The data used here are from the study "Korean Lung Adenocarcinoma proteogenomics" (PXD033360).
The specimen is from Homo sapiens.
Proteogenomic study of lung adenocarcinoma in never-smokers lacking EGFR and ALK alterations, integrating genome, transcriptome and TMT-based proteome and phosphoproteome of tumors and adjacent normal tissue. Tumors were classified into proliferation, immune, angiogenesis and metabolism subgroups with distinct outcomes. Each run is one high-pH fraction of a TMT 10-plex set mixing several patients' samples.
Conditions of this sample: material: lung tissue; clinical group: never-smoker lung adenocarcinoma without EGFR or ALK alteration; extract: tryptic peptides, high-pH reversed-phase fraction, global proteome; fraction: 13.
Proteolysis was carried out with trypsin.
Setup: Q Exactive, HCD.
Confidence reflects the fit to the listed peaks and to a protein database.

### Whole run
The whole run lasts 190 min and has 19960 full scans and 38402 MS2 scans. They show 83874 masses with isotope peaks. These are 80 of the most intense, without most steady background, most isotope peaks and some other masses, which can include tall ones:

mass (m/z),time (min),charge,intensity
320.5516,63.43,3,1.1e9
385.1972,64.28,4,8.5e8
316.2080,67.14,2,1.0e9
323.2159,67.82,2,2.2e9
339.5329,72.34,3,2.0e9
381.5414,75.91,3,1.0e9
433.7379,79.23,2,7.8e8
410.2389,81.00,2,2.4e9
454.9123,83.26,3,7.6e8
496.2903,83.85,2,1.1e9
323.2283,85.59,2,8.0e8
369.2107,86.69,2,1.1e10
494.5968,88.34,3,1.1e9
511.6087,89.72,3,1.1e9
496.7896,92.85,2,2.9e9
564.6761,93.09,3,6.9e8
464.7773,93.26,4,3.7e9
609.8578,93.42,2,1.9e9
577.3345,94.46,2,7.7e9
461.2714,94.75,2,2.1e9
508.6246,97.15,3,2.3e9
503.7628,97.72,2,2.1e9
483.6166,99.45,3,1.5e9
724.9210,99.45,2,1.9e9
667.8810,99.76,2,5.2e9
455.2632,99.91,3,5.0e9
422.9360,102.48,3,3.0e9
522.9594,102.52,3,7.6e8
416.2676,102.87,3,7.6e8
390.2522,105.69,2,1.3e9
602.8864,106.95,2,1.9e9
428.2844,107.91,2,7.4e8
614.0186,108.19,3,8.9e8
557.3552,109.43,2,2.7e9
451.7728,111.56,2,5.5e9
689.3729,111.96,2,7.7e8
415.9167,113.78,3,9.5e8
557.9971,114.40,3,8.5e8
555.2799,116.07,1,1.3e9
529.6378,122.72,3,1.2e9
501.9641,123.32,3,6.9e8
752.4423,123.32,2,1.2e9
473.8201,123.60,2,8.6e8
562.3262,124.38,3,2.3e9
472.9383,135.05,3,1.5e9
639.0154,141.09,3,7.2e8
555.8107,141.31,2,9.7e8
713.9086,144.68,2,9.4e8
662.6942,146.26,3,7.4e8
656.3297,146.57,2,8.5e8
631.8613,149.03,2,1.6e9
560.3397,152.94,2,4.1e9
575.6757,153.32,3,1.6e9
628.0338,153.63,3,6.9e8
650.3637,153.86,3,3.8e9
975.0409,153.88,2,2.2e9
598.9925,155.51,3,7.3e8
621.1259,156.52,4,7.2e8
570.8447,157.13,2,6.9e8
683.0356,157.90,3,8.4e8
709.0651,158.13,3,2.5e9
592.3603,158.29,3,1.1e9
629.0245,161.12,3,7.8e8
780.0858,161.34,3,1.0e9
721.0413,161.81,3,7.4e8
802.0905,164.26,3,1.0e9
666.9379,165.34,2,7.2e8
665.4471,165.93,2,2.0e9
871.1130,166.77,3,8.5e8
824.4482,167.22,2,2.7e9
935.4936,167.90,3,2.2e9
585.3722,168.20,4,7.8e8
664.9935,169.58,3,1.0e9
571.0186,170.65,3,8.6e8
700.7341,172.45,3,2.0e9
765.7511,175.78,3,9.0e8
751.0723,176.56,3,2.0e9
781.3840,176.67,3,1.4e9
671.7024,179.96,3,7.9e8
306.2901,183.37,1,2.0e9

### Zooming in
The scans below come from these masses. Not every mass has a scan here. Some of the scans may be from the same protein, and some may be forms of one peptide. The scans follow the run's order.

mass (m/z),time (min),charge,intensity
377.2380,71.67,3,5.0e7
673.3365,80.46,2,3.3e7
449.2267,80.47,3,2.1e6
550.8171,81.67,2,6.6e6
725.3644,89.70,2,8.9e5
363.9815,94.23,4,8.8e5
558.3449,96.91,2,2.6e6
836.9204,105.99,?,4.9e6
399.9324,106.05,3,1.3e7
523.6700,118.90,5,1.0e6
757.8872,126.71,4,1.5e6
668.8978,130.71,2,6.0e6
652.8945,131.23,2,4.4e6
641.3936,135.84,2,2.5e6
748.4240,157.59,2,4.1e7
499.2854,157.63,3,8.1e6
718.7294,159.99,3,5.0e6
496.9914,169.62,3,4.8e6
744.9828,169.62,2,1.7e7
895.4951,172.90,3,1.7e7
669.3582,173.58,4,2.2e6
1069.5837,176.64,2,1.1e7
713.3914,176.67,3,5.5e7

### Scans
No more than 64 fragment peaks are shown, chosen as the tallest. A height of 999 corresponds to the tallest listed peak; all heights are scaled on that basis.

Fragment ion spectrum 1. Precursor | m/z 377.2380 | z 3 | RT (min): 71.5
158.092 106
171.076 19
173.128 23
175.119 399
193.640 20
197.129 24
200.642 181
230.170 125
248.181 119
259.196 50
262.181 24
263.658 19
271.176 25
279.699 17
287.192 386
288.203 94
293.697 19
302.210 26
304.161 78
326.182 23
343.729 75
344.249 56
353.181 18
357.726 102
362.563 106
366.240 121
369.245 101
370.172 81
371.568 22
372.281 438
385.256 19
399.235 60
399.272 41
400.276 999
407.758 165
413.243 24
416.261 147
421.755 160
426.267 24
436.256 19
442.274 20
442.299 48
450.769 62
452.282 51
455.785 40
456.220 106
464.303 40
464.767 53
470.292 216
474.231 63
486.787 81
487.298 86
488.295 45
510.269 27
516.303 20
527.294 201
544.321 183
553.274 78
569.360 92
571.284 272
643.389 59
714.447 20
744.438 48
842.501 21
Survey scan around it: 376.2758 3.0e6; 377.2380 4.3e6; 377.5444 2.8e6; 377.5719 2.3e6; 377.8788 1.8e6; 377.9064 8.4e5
Putative IDs:
1. [TMT6plex]-RTVQQLR | confident, 99%
Peak annotations:
* 175.119 = y1 +R
* 288.203 = y2 +L
* 416.261 = y3 +Q
* 544.321 = y4 +Q
* 643.389 = y5 +V
* 744.438 = y6 +T
* 193.640 = b1 2+ +[TMT6plex]-R
* 293.697 = b3 2+ +TV
* 714.447 = b4 +Q
* 357.726 = b4 2+
* 842.501 = b5 +Q
* 421.755 = b5 2+
* 158.092 = y1-NH3
* 271.176 = y2-NH3
* 399.235 = y3-NH3
* 527.294 = y4-NH3
* 470.292 = b2-NH3
* 569.360 = b3-NH3
* 413.243 = b5-NH3 2+
* 230.170 = tag ion

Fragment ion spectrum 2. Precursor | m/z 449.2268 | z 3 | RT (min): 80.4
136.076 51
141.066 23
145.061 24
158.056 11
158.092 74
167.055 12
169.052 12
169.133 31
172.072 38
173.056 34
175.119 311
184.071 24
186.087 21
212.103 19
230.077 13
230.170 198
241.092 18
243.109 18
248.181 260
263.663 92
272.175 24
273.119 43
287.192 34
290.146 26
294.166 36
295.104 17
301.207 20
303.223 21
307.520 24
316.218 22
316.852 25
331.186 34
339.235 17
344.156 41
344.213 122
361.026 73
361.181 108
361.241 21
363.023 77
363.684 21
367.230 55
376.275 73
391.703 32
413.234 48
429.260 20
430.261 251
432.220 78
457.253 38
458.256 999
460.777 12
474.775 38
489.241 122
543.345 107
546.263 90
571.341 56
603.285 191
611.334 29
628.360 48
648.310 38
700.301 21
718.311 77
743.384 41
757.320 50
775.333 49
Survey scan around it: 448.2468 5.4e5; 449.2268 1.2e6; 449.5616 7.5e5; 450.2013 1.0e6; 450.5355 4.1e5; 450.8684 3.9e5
Putative IDs:
1. [TMT6plex]-GGNIGDGGGAADR | confident, 99%
Peak annotations:
* 175.119 = y1 +R
* 290.146 = y2 +D
* 361.181 = y3 +A
* 432.220 = y4 +A
* 489.241 = y5 +G
* 546.263 = y6 +G
* 603.285 = y7 +G
* 718.311 = y8 +D
* 775.333 = y9 +G
* 287.192 = b1 +[TMT6plex]-G
* 344.213 = b2 +G
* 458.256 = b3 +N
* 571.341 = b4 +I
* 628.360 = b5 +G
* 743.384 = b6 +D
* 158.092 = y1-NH3
* 273.119 = y2-NH3
* 344.156 = y3-NH3
* 700.301 = y8-H2O
* 757.320 = y9-H2O
* 611.334 = b5-NH3
* 316.218 = a2
* 430.261 = a3
* 543.345 = a4
* 145.061 = int. GD-CO
* 172.072 = int. GN
* 173.056 = int. GD
* 186.087 = int. GGA
* 230.077 = int. GDG
* 243.109 = int. GGGA
* 230.170 = tag ion

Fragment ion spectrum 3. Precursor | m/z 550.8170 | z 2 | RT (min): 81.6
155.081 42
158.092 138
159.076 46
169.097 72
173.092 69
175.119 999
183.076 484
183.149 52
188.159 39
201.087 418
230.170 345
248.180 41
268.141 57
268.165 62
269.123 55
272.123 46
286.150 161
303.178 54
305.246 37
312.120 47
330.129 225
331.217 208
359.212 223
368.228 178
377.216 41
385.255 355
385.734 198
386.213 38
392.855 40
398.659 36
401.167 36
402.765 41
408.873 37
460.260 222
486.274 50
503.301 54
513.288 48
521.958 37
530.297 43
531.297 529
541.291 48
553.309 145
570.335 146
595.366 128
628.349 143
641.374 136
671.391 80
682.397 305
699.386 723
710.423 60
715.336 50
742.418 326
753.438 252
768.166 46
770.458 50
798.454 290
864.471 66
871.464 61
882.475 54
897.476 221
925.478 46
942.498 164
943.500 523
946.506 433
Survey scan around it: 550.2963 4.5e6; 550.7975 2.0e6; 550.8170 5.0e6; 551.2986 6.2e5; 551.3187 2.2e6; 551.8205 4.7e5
Putative IDs:
1. [TMT6plex]-ETAPAVQR | confident, 99%
Peak annotations:
* 175.119 = y1 +R
* 303.178 = y2 +Q
* 570.335 = y5 +PAV
* 641.374 = y6 +A
* 742.418 = y7 +T
* 359.212 = b1 +[TMT6plex]-E
* 460.260 = b2 +T
* 531.297 = b3 +A
* 628.349 = b4 +P
* 699.386 = b5 +A
* 798.454 = b6 +V
* 158.092 = y1-NH3
* 286.150 = y2-NH3
* 553.309 = y5-NH3
* 513.288 = b3-H2O
* 331.217 = a1
* 503.301 = a3
* 671.391 = a5
* 770.458 = a6
* 155.081 = int. TA-H2O
* 169.097 = int. AP
* 173.092 = int. TA
* 268.165 = int. PAV
* 230.170 = tag ion

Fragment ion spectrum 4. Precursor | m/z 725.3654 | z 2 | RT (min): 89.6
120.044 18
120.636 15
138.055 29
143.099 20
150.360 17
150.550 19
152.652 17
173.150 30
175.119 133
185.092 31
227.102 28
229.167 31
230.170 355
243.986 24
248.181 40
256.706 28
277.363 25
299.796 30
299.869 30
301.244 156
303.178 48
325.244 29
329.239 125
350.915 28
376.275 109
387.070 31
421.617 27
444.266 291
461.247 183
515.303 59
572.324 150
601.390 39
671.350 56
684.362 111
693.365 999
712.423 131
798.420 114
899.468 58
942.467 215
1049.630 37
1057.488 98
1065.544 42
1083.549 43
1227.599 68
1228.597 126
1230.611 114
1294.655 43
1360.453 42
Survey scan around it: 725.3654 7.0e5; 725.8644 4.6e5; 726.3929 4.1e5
Putative IDs:
1. [TMT6plex]-VDAGPETM[Oxidation]TQR | confident, 99%
Peak annotations:
* 175.119 = y1 +R
* 303.178 = y2 +Q
* 329.239 = b1 +[TMT6plex]-V
* 444.266 = b2 +D
* 515.303 = b3 +A
* 572.324 = b4 +G
* 798.420 = b6 +PE
* 899.468 = b7 +T
* 942.467 = y9-CH4SO
* 1057.488 = y10-CH4SO
* 1083.549 = b9-CH4SO
* 301.244 = a1
* 693.365 = prec-CH4SO 2+
* 230.170 = tag ion

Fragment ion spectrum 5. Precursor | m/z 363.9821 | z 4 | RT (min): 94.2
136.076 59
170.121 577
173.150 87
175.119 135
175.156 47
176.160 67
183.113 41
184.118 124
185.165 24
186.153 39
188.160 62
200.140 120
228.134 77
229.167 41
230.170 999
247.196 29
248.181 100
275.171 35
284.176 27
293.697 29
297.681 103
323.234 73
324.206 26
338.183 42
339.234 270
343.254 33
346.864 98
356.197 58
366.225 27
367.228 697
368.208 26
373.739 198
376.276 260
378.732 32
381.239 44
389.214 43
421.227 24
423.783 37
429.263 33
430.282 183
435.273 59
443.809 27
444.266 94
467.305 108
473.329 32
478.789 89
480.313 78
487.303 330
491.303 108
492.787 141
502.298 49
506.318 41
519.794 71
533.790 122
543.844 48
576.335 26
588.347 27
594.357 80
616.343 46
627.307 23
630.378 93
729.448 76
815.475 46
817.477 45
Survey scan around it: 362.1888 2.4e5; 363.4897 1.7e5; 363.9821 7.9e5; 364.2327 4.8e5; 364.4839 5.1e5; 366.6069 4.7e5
Putative IDs:
1. [TMT6plex]-HLNIVRDK[TMT6plex] | confident, 99%
Peak annotations:
* 376.276 = y1 +K[TMT6plex]
* 491.303 = y2 +D
* 324.206 = y3 2+ +R
* 373.739 = y4 2+ +V
* 430.282 = y5 2+ +I
* 487.303 = y6 2+ +N
* 543.844 = y7 2+ +L
* 367.228 = b1 +[TMT6plex]-H
* 184.118 = b1 2+
* 480.313 = b2 +L
* 594.357 = b3 +N
* 297.681 = b3 2+
* 630.378 = y3-NH3
* 729.448 = y4-NH3
* 478.789 = y6-NH3 2+
* 339.234 = a1
* 200.140 = int. LN-CO
* 228.134 = int. LN
* 230.170 = tag ion

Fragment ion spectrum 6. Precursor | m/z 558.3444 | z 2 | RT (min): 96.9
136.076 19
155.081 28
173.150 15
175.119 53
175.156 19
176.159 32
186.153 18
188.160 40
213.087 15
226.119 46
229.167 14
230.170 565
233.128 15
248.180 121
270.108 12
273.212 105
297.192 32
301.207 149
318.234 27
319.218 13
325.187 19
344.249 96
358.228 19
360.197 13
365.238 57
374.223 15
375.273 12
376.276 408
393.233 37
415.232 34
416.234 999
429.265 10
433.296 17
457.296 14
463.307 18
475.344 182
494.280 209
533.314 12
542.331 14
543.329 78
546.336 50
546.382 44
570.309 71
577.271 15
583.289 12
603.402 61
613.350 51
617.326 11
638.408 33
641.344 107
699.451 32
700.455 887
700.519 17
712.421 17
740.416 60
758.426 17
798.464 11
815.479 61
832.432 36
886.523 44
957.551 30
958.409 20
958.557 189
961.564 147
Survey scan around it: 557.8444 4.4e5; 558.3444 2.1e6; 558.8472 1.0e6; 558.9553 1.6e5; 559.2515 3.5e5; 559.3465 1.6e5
Putative IDs:
1. [TMT6plex]-ADPGAVK[TMT6plex] | confident, 99%
Peak annotations:
* 376.276 = y1 +K[TMT6plex]
* 475.344 = y2 +V
* 546.382 = y3 +A
* 603.402 = y4 +G
* 700.455 = y5 +P
* 815.479 = y6 +D
* 301.207 = b1 +[TMT6plex]-A
* 416.234 = b2 +D
* 570.309 = b4 +PG
* 641.344 = b5 +A
* 740.416 = b6 +V
* 273.212 = a1
* 613.350 = a5
* 712.421 = a6
* 155.081 = int. PG
* 213.087 = int. DP
* 226.119 = int. PGA
* 270.108 = int. DPG
* 325.187 = int. PGAV
* 230.170 = tag ion

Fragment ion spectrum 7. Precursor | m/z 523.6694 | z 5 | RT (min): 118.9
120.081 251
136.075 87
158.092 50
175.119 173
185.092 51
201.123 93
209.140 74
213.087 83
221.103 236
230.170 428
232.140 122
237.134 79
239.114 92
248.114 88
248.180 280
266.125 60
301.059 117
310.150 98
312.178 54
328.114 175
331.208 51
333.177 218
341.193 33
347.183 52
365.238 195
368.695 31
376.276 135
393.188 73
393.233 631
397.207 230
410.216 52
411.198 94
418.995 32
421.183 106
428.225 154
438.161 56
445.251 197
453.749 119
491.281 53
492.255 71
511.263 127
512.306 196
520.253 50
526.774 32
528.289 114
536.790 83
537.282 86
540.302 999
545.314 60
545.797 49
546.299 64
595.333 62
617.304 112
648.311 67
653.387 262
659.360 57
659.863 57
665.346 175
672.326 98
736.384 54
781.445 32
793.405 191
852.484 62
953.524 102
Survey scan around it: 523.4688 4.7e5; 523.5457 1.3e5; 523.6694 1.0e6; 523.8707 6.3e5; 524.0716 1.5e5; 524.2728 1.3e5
Putative IDs:
1. [TMT6plex]-YFLQATHVQPDDIGAHM[Oxidation]NVGR | probable, 90%
Peak annotations:
* 175.119 = y1 +R
* 232.140 = y2 +G
* 331.208 = y3 +V
* 445.251 = y4 +N
* 393.188 = y18 5+
* 393.233 = b1 +[TMT6plex]-Y
* 540.302 = b2 +F
* 653.387 = b3 +L
* 781.445 = b4 +Q
* 852.484 = b5 +A
* 953.524 = b6 +T
* 545.797 = b7 2+ +H
* 595.333 = b8 2+ +V
* 659.360 = b9 2+ +Q
* 158.092 = y1-NH3
* 428.225 = y4-NH3
* 528.289 = y5-CH4SO
* 665.346 = y6-CH4SO
* 736.384 = y7-CH4SO
* 793.405 = y8-CH4SO
* 536.790 = b7-H2O 2+
* 537.282 = b7-NH3 2+
* 365.238 = a1
* 512.306 = a2
* 185.092 = int. PD-CO
* 209.140 = int. HV-CO
* 213.087 = int. PD
* 221.103 = int. TH-H2O
* 237.134 = int. HV
* 239.114 = int. TH
* 266.125 = int. GAH
* 310.150 = int. ATH
* 328.114 = int. PDD
* 120.081 = F immonium
* 136.075 = Y immonium
* 230.170 = tag ion
* 546.299 = b7 2+ M+1
* 659.863 = b9 2+ M+1

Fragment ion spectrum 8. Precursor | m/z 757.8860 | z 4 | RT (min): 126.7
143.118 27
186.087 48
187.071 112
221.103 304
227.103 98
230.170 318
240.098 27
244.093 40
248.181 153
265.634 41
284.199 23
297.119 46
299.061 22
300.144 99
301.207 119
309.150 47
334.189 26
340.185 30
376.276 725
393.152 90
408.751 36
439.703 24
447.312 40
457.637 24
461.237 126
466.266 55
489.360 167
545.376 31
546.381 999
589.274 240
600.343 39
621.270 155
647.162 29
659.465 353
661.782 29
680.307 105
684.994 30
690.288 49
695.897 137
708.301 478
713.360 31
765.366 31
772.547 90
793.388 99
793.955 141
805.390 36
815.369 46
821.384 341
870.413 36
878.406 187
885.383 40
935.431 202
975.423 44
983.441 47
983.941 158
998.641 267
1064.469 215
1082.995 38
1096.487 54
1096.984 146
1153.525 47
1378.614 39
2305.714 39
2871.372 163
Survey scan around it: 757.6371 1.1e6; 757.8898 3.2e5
Putative IDs:
1. [TMT6plex]-AC[Carbamidomethyl]C[Carbamidomethyl]SLGGEQGQPVHM[Oxidation]GDPELLGIK[TMT6plex] selected as M+1 | probable, 85%
2. [TMT6plex]-AC[Carbamidomethyl]C[Carbamidomethyl]SLGGEQGQP[Oxidation]VHMGDPELLGIK[TMT6plex] selected as M+1 | unlikely, 10%
Localization is not certain.
Peak annotations for the first candidate:
* 376.276 = y1 +K[TMT6plex]
* 489.360 = y2 +I
* 546.381 = y3 +G
* 659.465 = y4 +L
* 772.547 = y5 +L
* 998.641 = y7 +PE
* 301.207 = b1 +[TMT6plex]-A
* 461.237 = b2 +C[Carbamidomethyl]
* 621.270 = b3 +C[Carbamidomethyl]
* 708.301 = b4 +S
* 821.384 = b5 +L
* 878.406 = b6 +G
* 935.431 = b7 +G
* 1064.469 = b8 +E
* 690.288 = b4-H2O
* 680.307 = a4
* 793.388 = a5
* 186.087 = int. QG
* 187.071 = int. GE
* 227.103 = int. PE
* 244.093 = int. GGE
* 284.199 = int. LLG
* 334.189 = int. PVH
* 340.185 = int. PEL
* 230.170 = tag ion

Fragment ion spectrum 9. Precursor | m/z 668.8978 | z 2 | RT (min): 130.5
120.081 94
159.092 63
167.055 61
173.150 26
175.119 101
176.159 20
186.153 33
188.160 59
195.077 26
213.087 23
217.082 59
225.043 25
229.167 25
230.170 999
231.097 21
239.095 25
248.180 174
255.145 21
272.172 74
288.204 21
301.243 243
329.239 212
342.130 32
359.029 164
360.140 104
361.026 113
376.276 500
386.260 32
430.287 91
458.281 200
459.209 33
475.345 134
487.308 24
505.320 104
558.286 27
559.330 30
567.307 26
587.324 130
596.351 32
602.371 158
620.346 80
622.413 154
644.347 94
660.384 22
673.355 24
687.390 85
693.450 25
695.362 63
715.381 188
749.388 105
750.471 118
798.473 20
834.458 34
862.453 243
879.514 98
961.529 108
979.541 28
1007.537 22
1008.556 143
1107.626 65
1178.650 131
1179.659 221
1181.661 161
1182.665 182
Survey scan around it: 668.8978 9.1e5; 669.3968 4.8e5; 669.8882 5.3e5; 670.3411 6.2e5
Putative IDs:
1. [TMT6plex]-VEEGAFVK[TMT6plex] | confident, 99%
Peak annotations:
* 376.276 = y1 +K[TMT6plex]
* 475.345 = y2 +V
* 622.413 = y3 +F
* 693.450 = y4 +A
* 750.471 = y5 +G
* 879.514 = y6 +E
* 1008.556 = y7 +E
* 329.239 = b1 +[TMT6plex]-V
* 458.281 = b2 +E
* 587.324 = b3 +E
* 644.347 = b4 +G
* 715.381 = b5 +A
* 862.453 = b6 +F
* 961.529 = b7 +V
* 301.243 = a1
* 430.287 = a2
* 559.330 = a3
* 687.390 = a5
* 834.458 = a6
* 660.384 = prec-NH3 2+
* 120.081 = F immonium
* 230.170 = tag ion

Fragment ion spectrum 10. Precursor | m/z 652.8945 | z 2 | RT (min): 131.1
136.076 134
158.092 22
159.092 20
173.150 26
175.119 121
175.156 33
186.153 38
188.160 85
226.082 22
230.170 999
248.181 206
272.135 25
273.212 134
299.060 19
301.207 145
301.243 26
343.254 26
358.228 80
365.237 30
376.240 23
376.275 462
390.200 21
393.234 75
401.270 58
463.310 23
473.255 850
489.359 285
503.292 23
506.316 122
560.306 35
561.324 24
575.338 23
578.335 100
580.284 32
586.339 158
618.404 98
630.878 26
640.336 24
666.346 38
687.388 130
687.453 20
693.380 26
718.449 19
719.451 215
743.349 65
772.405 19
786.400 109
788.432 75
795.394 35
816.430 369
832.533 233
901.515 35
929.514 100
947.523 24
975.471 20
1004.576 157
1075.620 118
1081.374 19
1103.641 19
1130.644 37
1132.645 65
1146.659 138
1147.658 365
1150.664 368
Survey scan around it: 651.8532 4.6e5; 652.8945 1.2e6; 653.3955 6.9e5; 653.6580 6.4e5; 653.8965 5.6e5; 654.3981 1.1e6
Putative IDs:
1. [TMT6plex]-AGDITELK[TMT6plex] | confident, 99%
Peak annotations:
* 376.275 = y1 +K[TMT6plex]
* 489.359 = y2 +L
* 618.404 = y3 +E
* 719.451 = y4 +T
* 832.533 = y5 +I
* 1004.576 = y7 +GD
* 301.207 = b1 +[TMT6plex]-A
* 358.228 = b2 +G
* 473.255 = b3 +D
* 586.339 = b4 +I
* 687.388 = b5 +T
* 816.430 = b6 +E
* 929.514 = b7 +L
* 273.212 = a1
* 788.432 = a6
* 901.515 = a7
* 230.170 = tag ion

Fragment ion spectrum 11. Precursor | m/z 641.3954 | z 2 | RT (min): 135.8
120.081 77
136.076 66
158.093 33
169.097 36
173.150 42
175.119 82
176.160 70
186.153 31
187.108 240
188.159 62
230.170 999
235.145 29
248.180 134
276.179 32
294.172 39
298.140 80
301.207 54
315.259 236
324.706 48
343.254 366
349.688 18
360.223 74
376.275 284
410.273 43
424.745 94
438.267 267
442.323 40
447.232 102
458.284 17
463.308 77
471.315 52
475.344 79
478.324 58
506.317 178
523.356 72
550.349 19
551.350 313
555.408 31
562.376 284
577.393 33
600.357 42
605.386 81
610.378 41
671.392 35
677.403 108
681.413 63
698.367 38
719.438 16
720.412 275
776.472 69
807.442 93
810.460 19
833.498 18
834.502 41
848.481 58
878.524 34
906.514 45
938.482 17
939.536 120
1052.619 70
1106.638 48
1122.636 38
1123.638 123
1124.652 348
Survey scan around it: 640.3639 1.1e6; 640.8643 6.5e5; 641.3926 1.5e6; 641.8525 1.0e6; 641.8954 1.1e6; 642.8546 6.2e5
Putative IDs:
1. [TMT6plex]-LYVN[Deamidated]SVK[TMT6plex] | confident, 99%
Peak annotations:
* 376.275 = y1 +K[TMT6plex]
* 475.344 = y2 +V
* 562.376 = y3 +S
* 677.403 = y4 +N[Deamidated]
* 776.472 = y5 +V
* 939.536 = y6 +Y
* 343.254 = b1 +[TMT6plex]-L
* 506.317 = b2 +Y
* 605.386 = b3 +V
* 720.412 = b4 +N[Deamidated]
* 807.442 = b5 +S
* 906.514 = b6 +V
* 315.259 = a1
* 478.324 = a2
* 577.393 = a3
* 878.524 = a6
* 136.076 = Y immonium
* 230.170 = tag ion

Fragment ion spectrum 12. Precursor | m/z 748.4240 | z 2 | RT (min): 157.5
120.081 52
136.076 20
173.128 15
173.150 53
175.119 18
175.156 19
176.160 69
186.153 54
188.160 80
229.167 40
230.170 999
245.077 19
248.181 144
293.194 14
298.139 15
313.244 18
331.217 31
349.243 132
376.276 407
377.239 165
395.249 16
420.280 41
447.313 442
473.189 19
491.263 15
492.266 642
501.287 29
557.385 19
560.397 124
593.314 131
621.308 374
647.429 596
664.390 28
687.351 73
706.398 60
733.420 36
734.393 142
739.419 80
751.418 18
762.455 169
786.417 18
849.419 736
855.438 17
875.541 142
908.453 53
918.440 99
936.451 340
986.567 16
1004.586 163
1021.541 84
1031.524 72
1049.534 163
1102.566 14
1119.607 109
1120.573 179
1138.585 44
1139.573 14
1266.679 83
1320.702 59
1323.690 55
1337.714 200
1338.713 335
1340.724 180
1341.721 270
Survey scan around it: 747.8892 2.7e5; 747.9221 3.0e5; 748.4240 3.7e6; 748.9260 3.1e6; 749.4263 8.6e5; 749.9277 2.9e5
Putative IDs:
1. [TMT6plex]-FDELDSIAK[TMT6plex] | confident, 99%
Peak annotations:
* 376.276 = y1 +K[TMT6plex]
* 447.313 = y2 +A
* 560.397 = y3 +I
* 647.429 = y4 +S
* 762.455 = y5 +D
* 875.541 = y6 +L
* 1004.586 = y7 +E
* 1119.607 = y8 +D
* 377.239 = b1 +[TMT6plex]-F
* 492.266 = b2 +D
* 621.308 = b3 +E
* 734.393 = b4 +L
* 849.419 = b5 +D
* 936.451 = b6 +S
* 1049.534 = b7 +I
* 1120.573 = b8 +A
* 986.567 = y7-H2O
* 918.440 = b6-H2O
* 1031.524 = b7-H2O
* 1102.566 = b8-H2O
* 349.243 = a1
* 593.314 = a3
* 706.398 = a4
* 908.453 = a6
* 1021.541 = a7
* 739.419 = prec-H2O 2+
* 245.077 = int. DE
* 473.189 = int. DELD
* 120.081 = F immonium
* 230.170 = tag ion

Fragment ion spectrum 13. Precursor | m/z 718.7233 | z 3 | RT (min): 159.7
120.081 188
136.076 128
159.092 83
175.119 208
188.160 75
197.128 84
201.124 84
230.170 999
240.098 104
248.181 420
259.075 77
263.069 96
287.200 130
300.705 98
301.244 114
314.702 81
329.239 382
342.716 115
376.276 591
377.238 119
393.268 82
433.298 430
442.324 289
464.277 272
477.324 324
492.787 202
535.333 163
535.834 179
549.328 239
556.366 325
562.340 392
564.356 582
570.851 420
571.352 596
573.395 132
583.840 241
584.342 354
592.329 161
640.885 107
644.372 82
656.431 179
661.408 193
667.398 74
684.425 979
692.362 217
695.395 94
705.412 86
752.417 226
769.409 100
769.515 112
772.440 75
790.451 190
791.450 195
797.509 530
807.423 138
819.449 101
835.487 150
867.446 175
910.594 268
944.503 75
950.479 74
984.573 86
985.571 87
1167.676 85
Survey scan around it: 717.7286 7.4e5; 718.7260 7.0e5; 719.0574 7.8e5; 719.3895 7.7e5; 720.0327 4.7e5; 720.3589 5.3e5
Putative IDs:
1. [TMT6plex]-VINQILTEM[Oxidation]DGMSTK[TMT6plex] | confident, 99%
Peak annotations:
* 376.276 = y1 +K[TMT6plex]
* 477.324 = y2 +T
* 564.356 = y3 +S
* 695.395 = y4 +M
* 752.417 = y5 +G
* 867.446 = y6 +D
* 329.239 = b1 +[TMT6plex]-V
* 442.324 = b2 +I
* 556.366 = b3 +N
* 684.425 = b4 +Q
* 797.509 = b5 +I
* 910.594 = b6 +L
* 950.479 = y7-CH4SO
* 667.398 = b4-NH3
* 301.244 = a1
* 656.431 = a4
* 769.515 = a5
* 230.170 = tag ion

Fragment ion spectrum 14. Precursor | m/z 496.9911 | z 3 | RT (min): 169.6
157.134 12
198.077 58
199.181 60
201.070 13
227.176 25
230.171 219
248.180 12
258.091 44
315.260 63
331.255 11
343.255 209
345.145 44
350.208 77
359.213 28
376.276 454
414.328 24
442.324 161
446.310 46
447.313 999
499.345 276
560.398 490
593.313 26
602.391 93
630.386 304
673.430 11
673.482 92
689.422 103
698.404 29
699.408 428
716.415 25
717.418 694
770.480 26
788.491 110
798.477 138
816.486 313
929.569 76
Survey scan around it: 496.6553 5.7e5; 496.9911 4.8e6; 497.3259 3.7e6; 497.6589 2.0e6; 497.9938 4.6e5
Putative IDs:
1. [TMT6plex]-LVGMSVLLAK[TMT6plex] | confident, 99%
Peak annotations:
* 376.276 = y1 +K[TMT6plex]
* 447.313 = y2 +A
* 560.398 = y3 +L
* 673.482 = y4 +L
* 343.255 = b1 +[TMT6plex]-L
* 442.324 = b2 +V
* 499.345 = b3 +G
* 630.386 = b4 +M
* 717.418 = b5 +S
* 816.486 = b6 +V
* 929.569 = b7 +L
* 699.408 = b5-H2O
* 798.477 = b6-H2O
* 315.260 = a1
* 414.328 = a2
* 602.391 = a4
* 689.422 = a5
* 788.491 = a6
* 199.181 = int. LL-CO
* 227.176 = int. LL
* 230.171 = tag ion

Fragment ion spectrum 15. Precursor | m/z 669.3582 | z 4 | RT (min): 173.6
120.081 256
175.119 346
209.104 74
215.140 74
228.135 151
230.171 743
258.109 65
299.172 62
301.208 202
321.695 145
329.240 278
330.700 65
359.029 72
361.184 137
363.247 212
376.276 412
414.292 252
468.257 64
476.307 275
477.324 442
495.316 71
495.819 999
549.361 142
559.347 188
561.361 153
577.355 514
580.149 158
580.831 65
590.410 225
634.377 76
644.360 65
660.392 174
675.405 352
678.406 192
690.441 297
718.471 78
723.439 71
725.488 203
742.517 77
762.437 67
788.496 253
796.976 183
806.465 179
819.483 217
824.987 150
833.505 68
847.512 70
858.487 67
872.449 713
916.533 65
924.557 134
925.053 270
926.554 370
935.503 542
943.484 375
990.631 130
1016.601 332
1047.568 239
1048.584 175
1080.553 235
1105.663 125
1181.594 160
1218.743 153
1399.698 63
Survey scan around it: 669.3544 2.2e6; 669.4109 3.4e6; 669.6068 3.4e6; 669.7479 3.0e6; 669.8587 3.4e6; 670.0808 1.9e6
Putative IDs:
1. [TMT6plex]-VFTTQELVQAFTHAPATLEADR | confident, 99%
Peak annotations:
* 175.119 = y1 +R
* 361.184 = y3 +AD
* 872.449 = y8
* 943.484 = y9 +A
* 1080.553 = y10 +H
* 1181.594 = y11 +T
* 1399.698 = y13 +AF
* 329.240 = b1 +[TMT6plex]-V
* 476.307 = b2 +F
* 577.355 = b3 +T
* 678.406 = b4 +T
* 806.465 = b5 +Q
* 935.503 = b6 +E
* 1048.584 = b7 +L
* 559.347 = b3-H2O
* 660.392 = b4-H2O
* 549.361 = a3
* 299.172 = int. VQA
* 120.081 = F immonium
* 230.171 = tag ion

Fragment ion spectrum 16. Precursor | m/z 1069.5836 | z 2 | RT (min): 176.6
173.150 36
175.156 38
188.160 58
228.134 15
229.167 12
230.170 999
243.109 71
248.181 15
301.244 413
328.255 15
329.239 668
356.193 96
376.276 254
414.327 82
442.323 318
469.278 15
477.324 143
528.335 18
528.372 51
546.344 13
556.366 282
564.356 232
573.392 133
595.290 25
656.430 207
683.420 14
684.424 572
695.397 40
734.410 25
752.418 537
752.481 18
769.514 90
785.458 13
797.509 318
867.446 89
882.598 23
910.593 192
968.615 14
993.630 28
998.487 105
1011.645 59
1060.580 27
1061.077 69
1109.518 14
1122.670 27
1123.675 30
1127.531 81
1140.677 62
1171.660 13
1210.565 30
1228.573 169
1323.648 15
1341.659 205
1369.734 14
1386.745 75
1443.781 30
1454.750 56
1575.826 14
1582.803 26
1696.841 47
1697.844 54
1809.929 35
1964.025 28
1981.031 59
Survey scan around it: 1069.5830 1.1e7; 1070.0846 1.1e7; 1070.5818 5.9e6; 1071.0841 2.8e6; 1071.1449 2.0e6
Compared with scan 13, the neutral mass is about 16.00 Da lighter. Recurring here: that scan's b5, b6, y1, y2, y3, y4, y5 and y6.
Putative IDs:
1. [TMT6plex]-VINQILTEMDGMSTK[TMT6plex] | confident, 99%
Peak annotations:
* 376.276 = y1 +K[TMT6plex]
* 477.324 = y2 +T
* 564.356 = y3 +S
* 695.397 = y4 +M
* 752.418 = y5 +G
* 867.446 = y6 +D
* 998.487 = y7 +M
* 1127.531 = y8 +E
* 1228.573 = y9 +T
* 1341.659 = y10 +L
* 1454.750 = y11 +I
* 1582.803 = y12 +Q
* 1696.841 = y13 +N
* 1809.929 = y14 +I
* 329.239 = b1 +[TMT6plex]-V
* 442.323 = b2 +I
* 556.366 = b3 +N
* 684.424 = b4 +Q
* 797.509 = b5 +I
* 910.593 = b6 +L
* 1011.645 = b7 +T
* 1140.677 = b8 +E
* 1386.745 = b10 +MD
* 1443.781 = b11 +G
* 546.344 = y3-H2O
* 734.410 = y5-H2O
* 1109.518 = y8-H2O
* 1210.565 = y9-H2O
* 1323.648 = y10-H2O
* 993.630 = b7-H2O
* 1122.670 = b8-H2O
* 1369.734 = b10-NH3
* 301.244 = a1
* 414.327 = a2
* 528.372 = a3
* 656.430 = a4
* 769.514 = a5
* 882.598 = a6
* 1060.580 = prec-H2O 2+
* 1061.077 = prec-NH3 2+
* 228.134 = int. IN
* 243.109 = int. NQ
* 356.193 = int. INQ
* 469.278 = int. INQI
* 230.170 = tag ion
* 1123.675 = b8-H2O M+1
* 1697.844 = y13 M+1

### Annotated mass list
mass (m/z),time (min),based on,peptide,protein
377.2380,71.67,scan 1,[TMT6plex]-RTVQQLR,GNG12 (or a close relative)
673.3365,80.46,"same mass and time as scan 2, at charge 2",[TMT6plex]-GGNIGDGGGAADR,VCP
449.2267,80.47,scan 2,[TMT6plex]-GGNIGDGGGAADR,VCP
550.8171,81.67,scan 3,[TMT6plex]-ETAPAVQR,ZMYND8
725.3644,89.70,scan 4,[TMT6plex]-VDAGPETM[Oxidation]TQR,AK1
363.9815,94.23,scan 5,[TMT6plex]-HLNIVRDK[TMT6plex],TMTC3
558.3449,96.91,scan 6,[TMT6plex]-ADPGAVK[TMT6plex],ZMYND8
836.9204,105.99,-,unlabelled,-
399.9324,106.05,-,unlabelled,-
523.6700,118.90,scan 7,[TMT6plex]-YFLQATHVQPDDIGAHM[Oxidation]NVGR,TMTC3
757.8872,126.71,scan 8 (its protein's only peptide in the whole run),[TMT6plex]-AC[Carbamidomethyl]C[Carbamidomethyl]SLGGEQGQPVHM[Oxidation]GDPELLGIK[TMT6plex] selected as M+1 (site uncertain),DGLUCY (or a close relative) (rests on one peptide)
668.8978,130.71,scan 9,[TMT6plex]-VEEGAFVK[TMT6plex],DEF6
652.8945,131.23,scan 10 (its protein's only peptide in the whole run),[TMT6plex]-AGDITELK[TMT6plex],EDC3 (rests on one peptide)
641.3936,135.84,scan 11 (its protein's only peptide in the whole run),[TMT6plex]-LYVN[Deamidated]SVK[TMT6plex],TIAM1 (rests on one peptide)
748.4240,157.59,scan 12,[TMT6plex]-FDELDSIAK[TMT6plex],VCP
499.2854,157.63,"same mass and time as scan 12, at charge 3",[TMT6plex]-FDELDSIAK[TMT6plex],VCP
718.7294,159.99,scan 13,[TMT6plex]-VINQILTEM[Oxidation]DGMSTK[TMT6plex],VCP
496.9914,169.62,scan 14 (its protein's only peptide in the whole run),[TMT6plex]-LVGMSVLLAK[TMT6plex],VPS36 (rests on one peptide)
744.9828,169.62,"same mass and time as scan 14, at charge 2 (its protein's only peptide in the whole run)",[TMT6plex]-LVGMSVLLAK[TMT6plex],VPS36 (rests on one peptide)
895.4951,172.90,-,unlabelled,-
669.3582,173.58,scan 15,[TMT6plex]-VFTTQELVQAFTHAPATLEADR,AHSA1
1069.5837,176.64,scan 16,[TMT6plex]-VINQILTEMDGMSTK[TMT6plex],VCP
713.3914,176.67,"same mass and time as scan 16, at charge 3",[TMT6plex]-VINQILTEMDGMSTK[TMT6plex],VCP

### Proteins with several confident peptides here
- Scans 2, 12, 13 and 16: 3 peptides of Transitional endoplasmic reticulum ATPase (VCP, P55072). These scans cover residues 576-584 and 587-614 of its 806 residues.
- Scans 3 and 6: 2 peptides of MYND-type zinc finger-containing chromatin reader ZMYND8 (ZMYND8, Q9ULU4). These scans cover residues 658-664 and 809-816 of its 1186 residues.
- Scans 5 and 7: 2 peptides of Protein O-mannosyl-transferase TMTC3 (TMTC3, Q6ZXV5). These scans cover residues 468-488 and 811-818 of its 915 residues.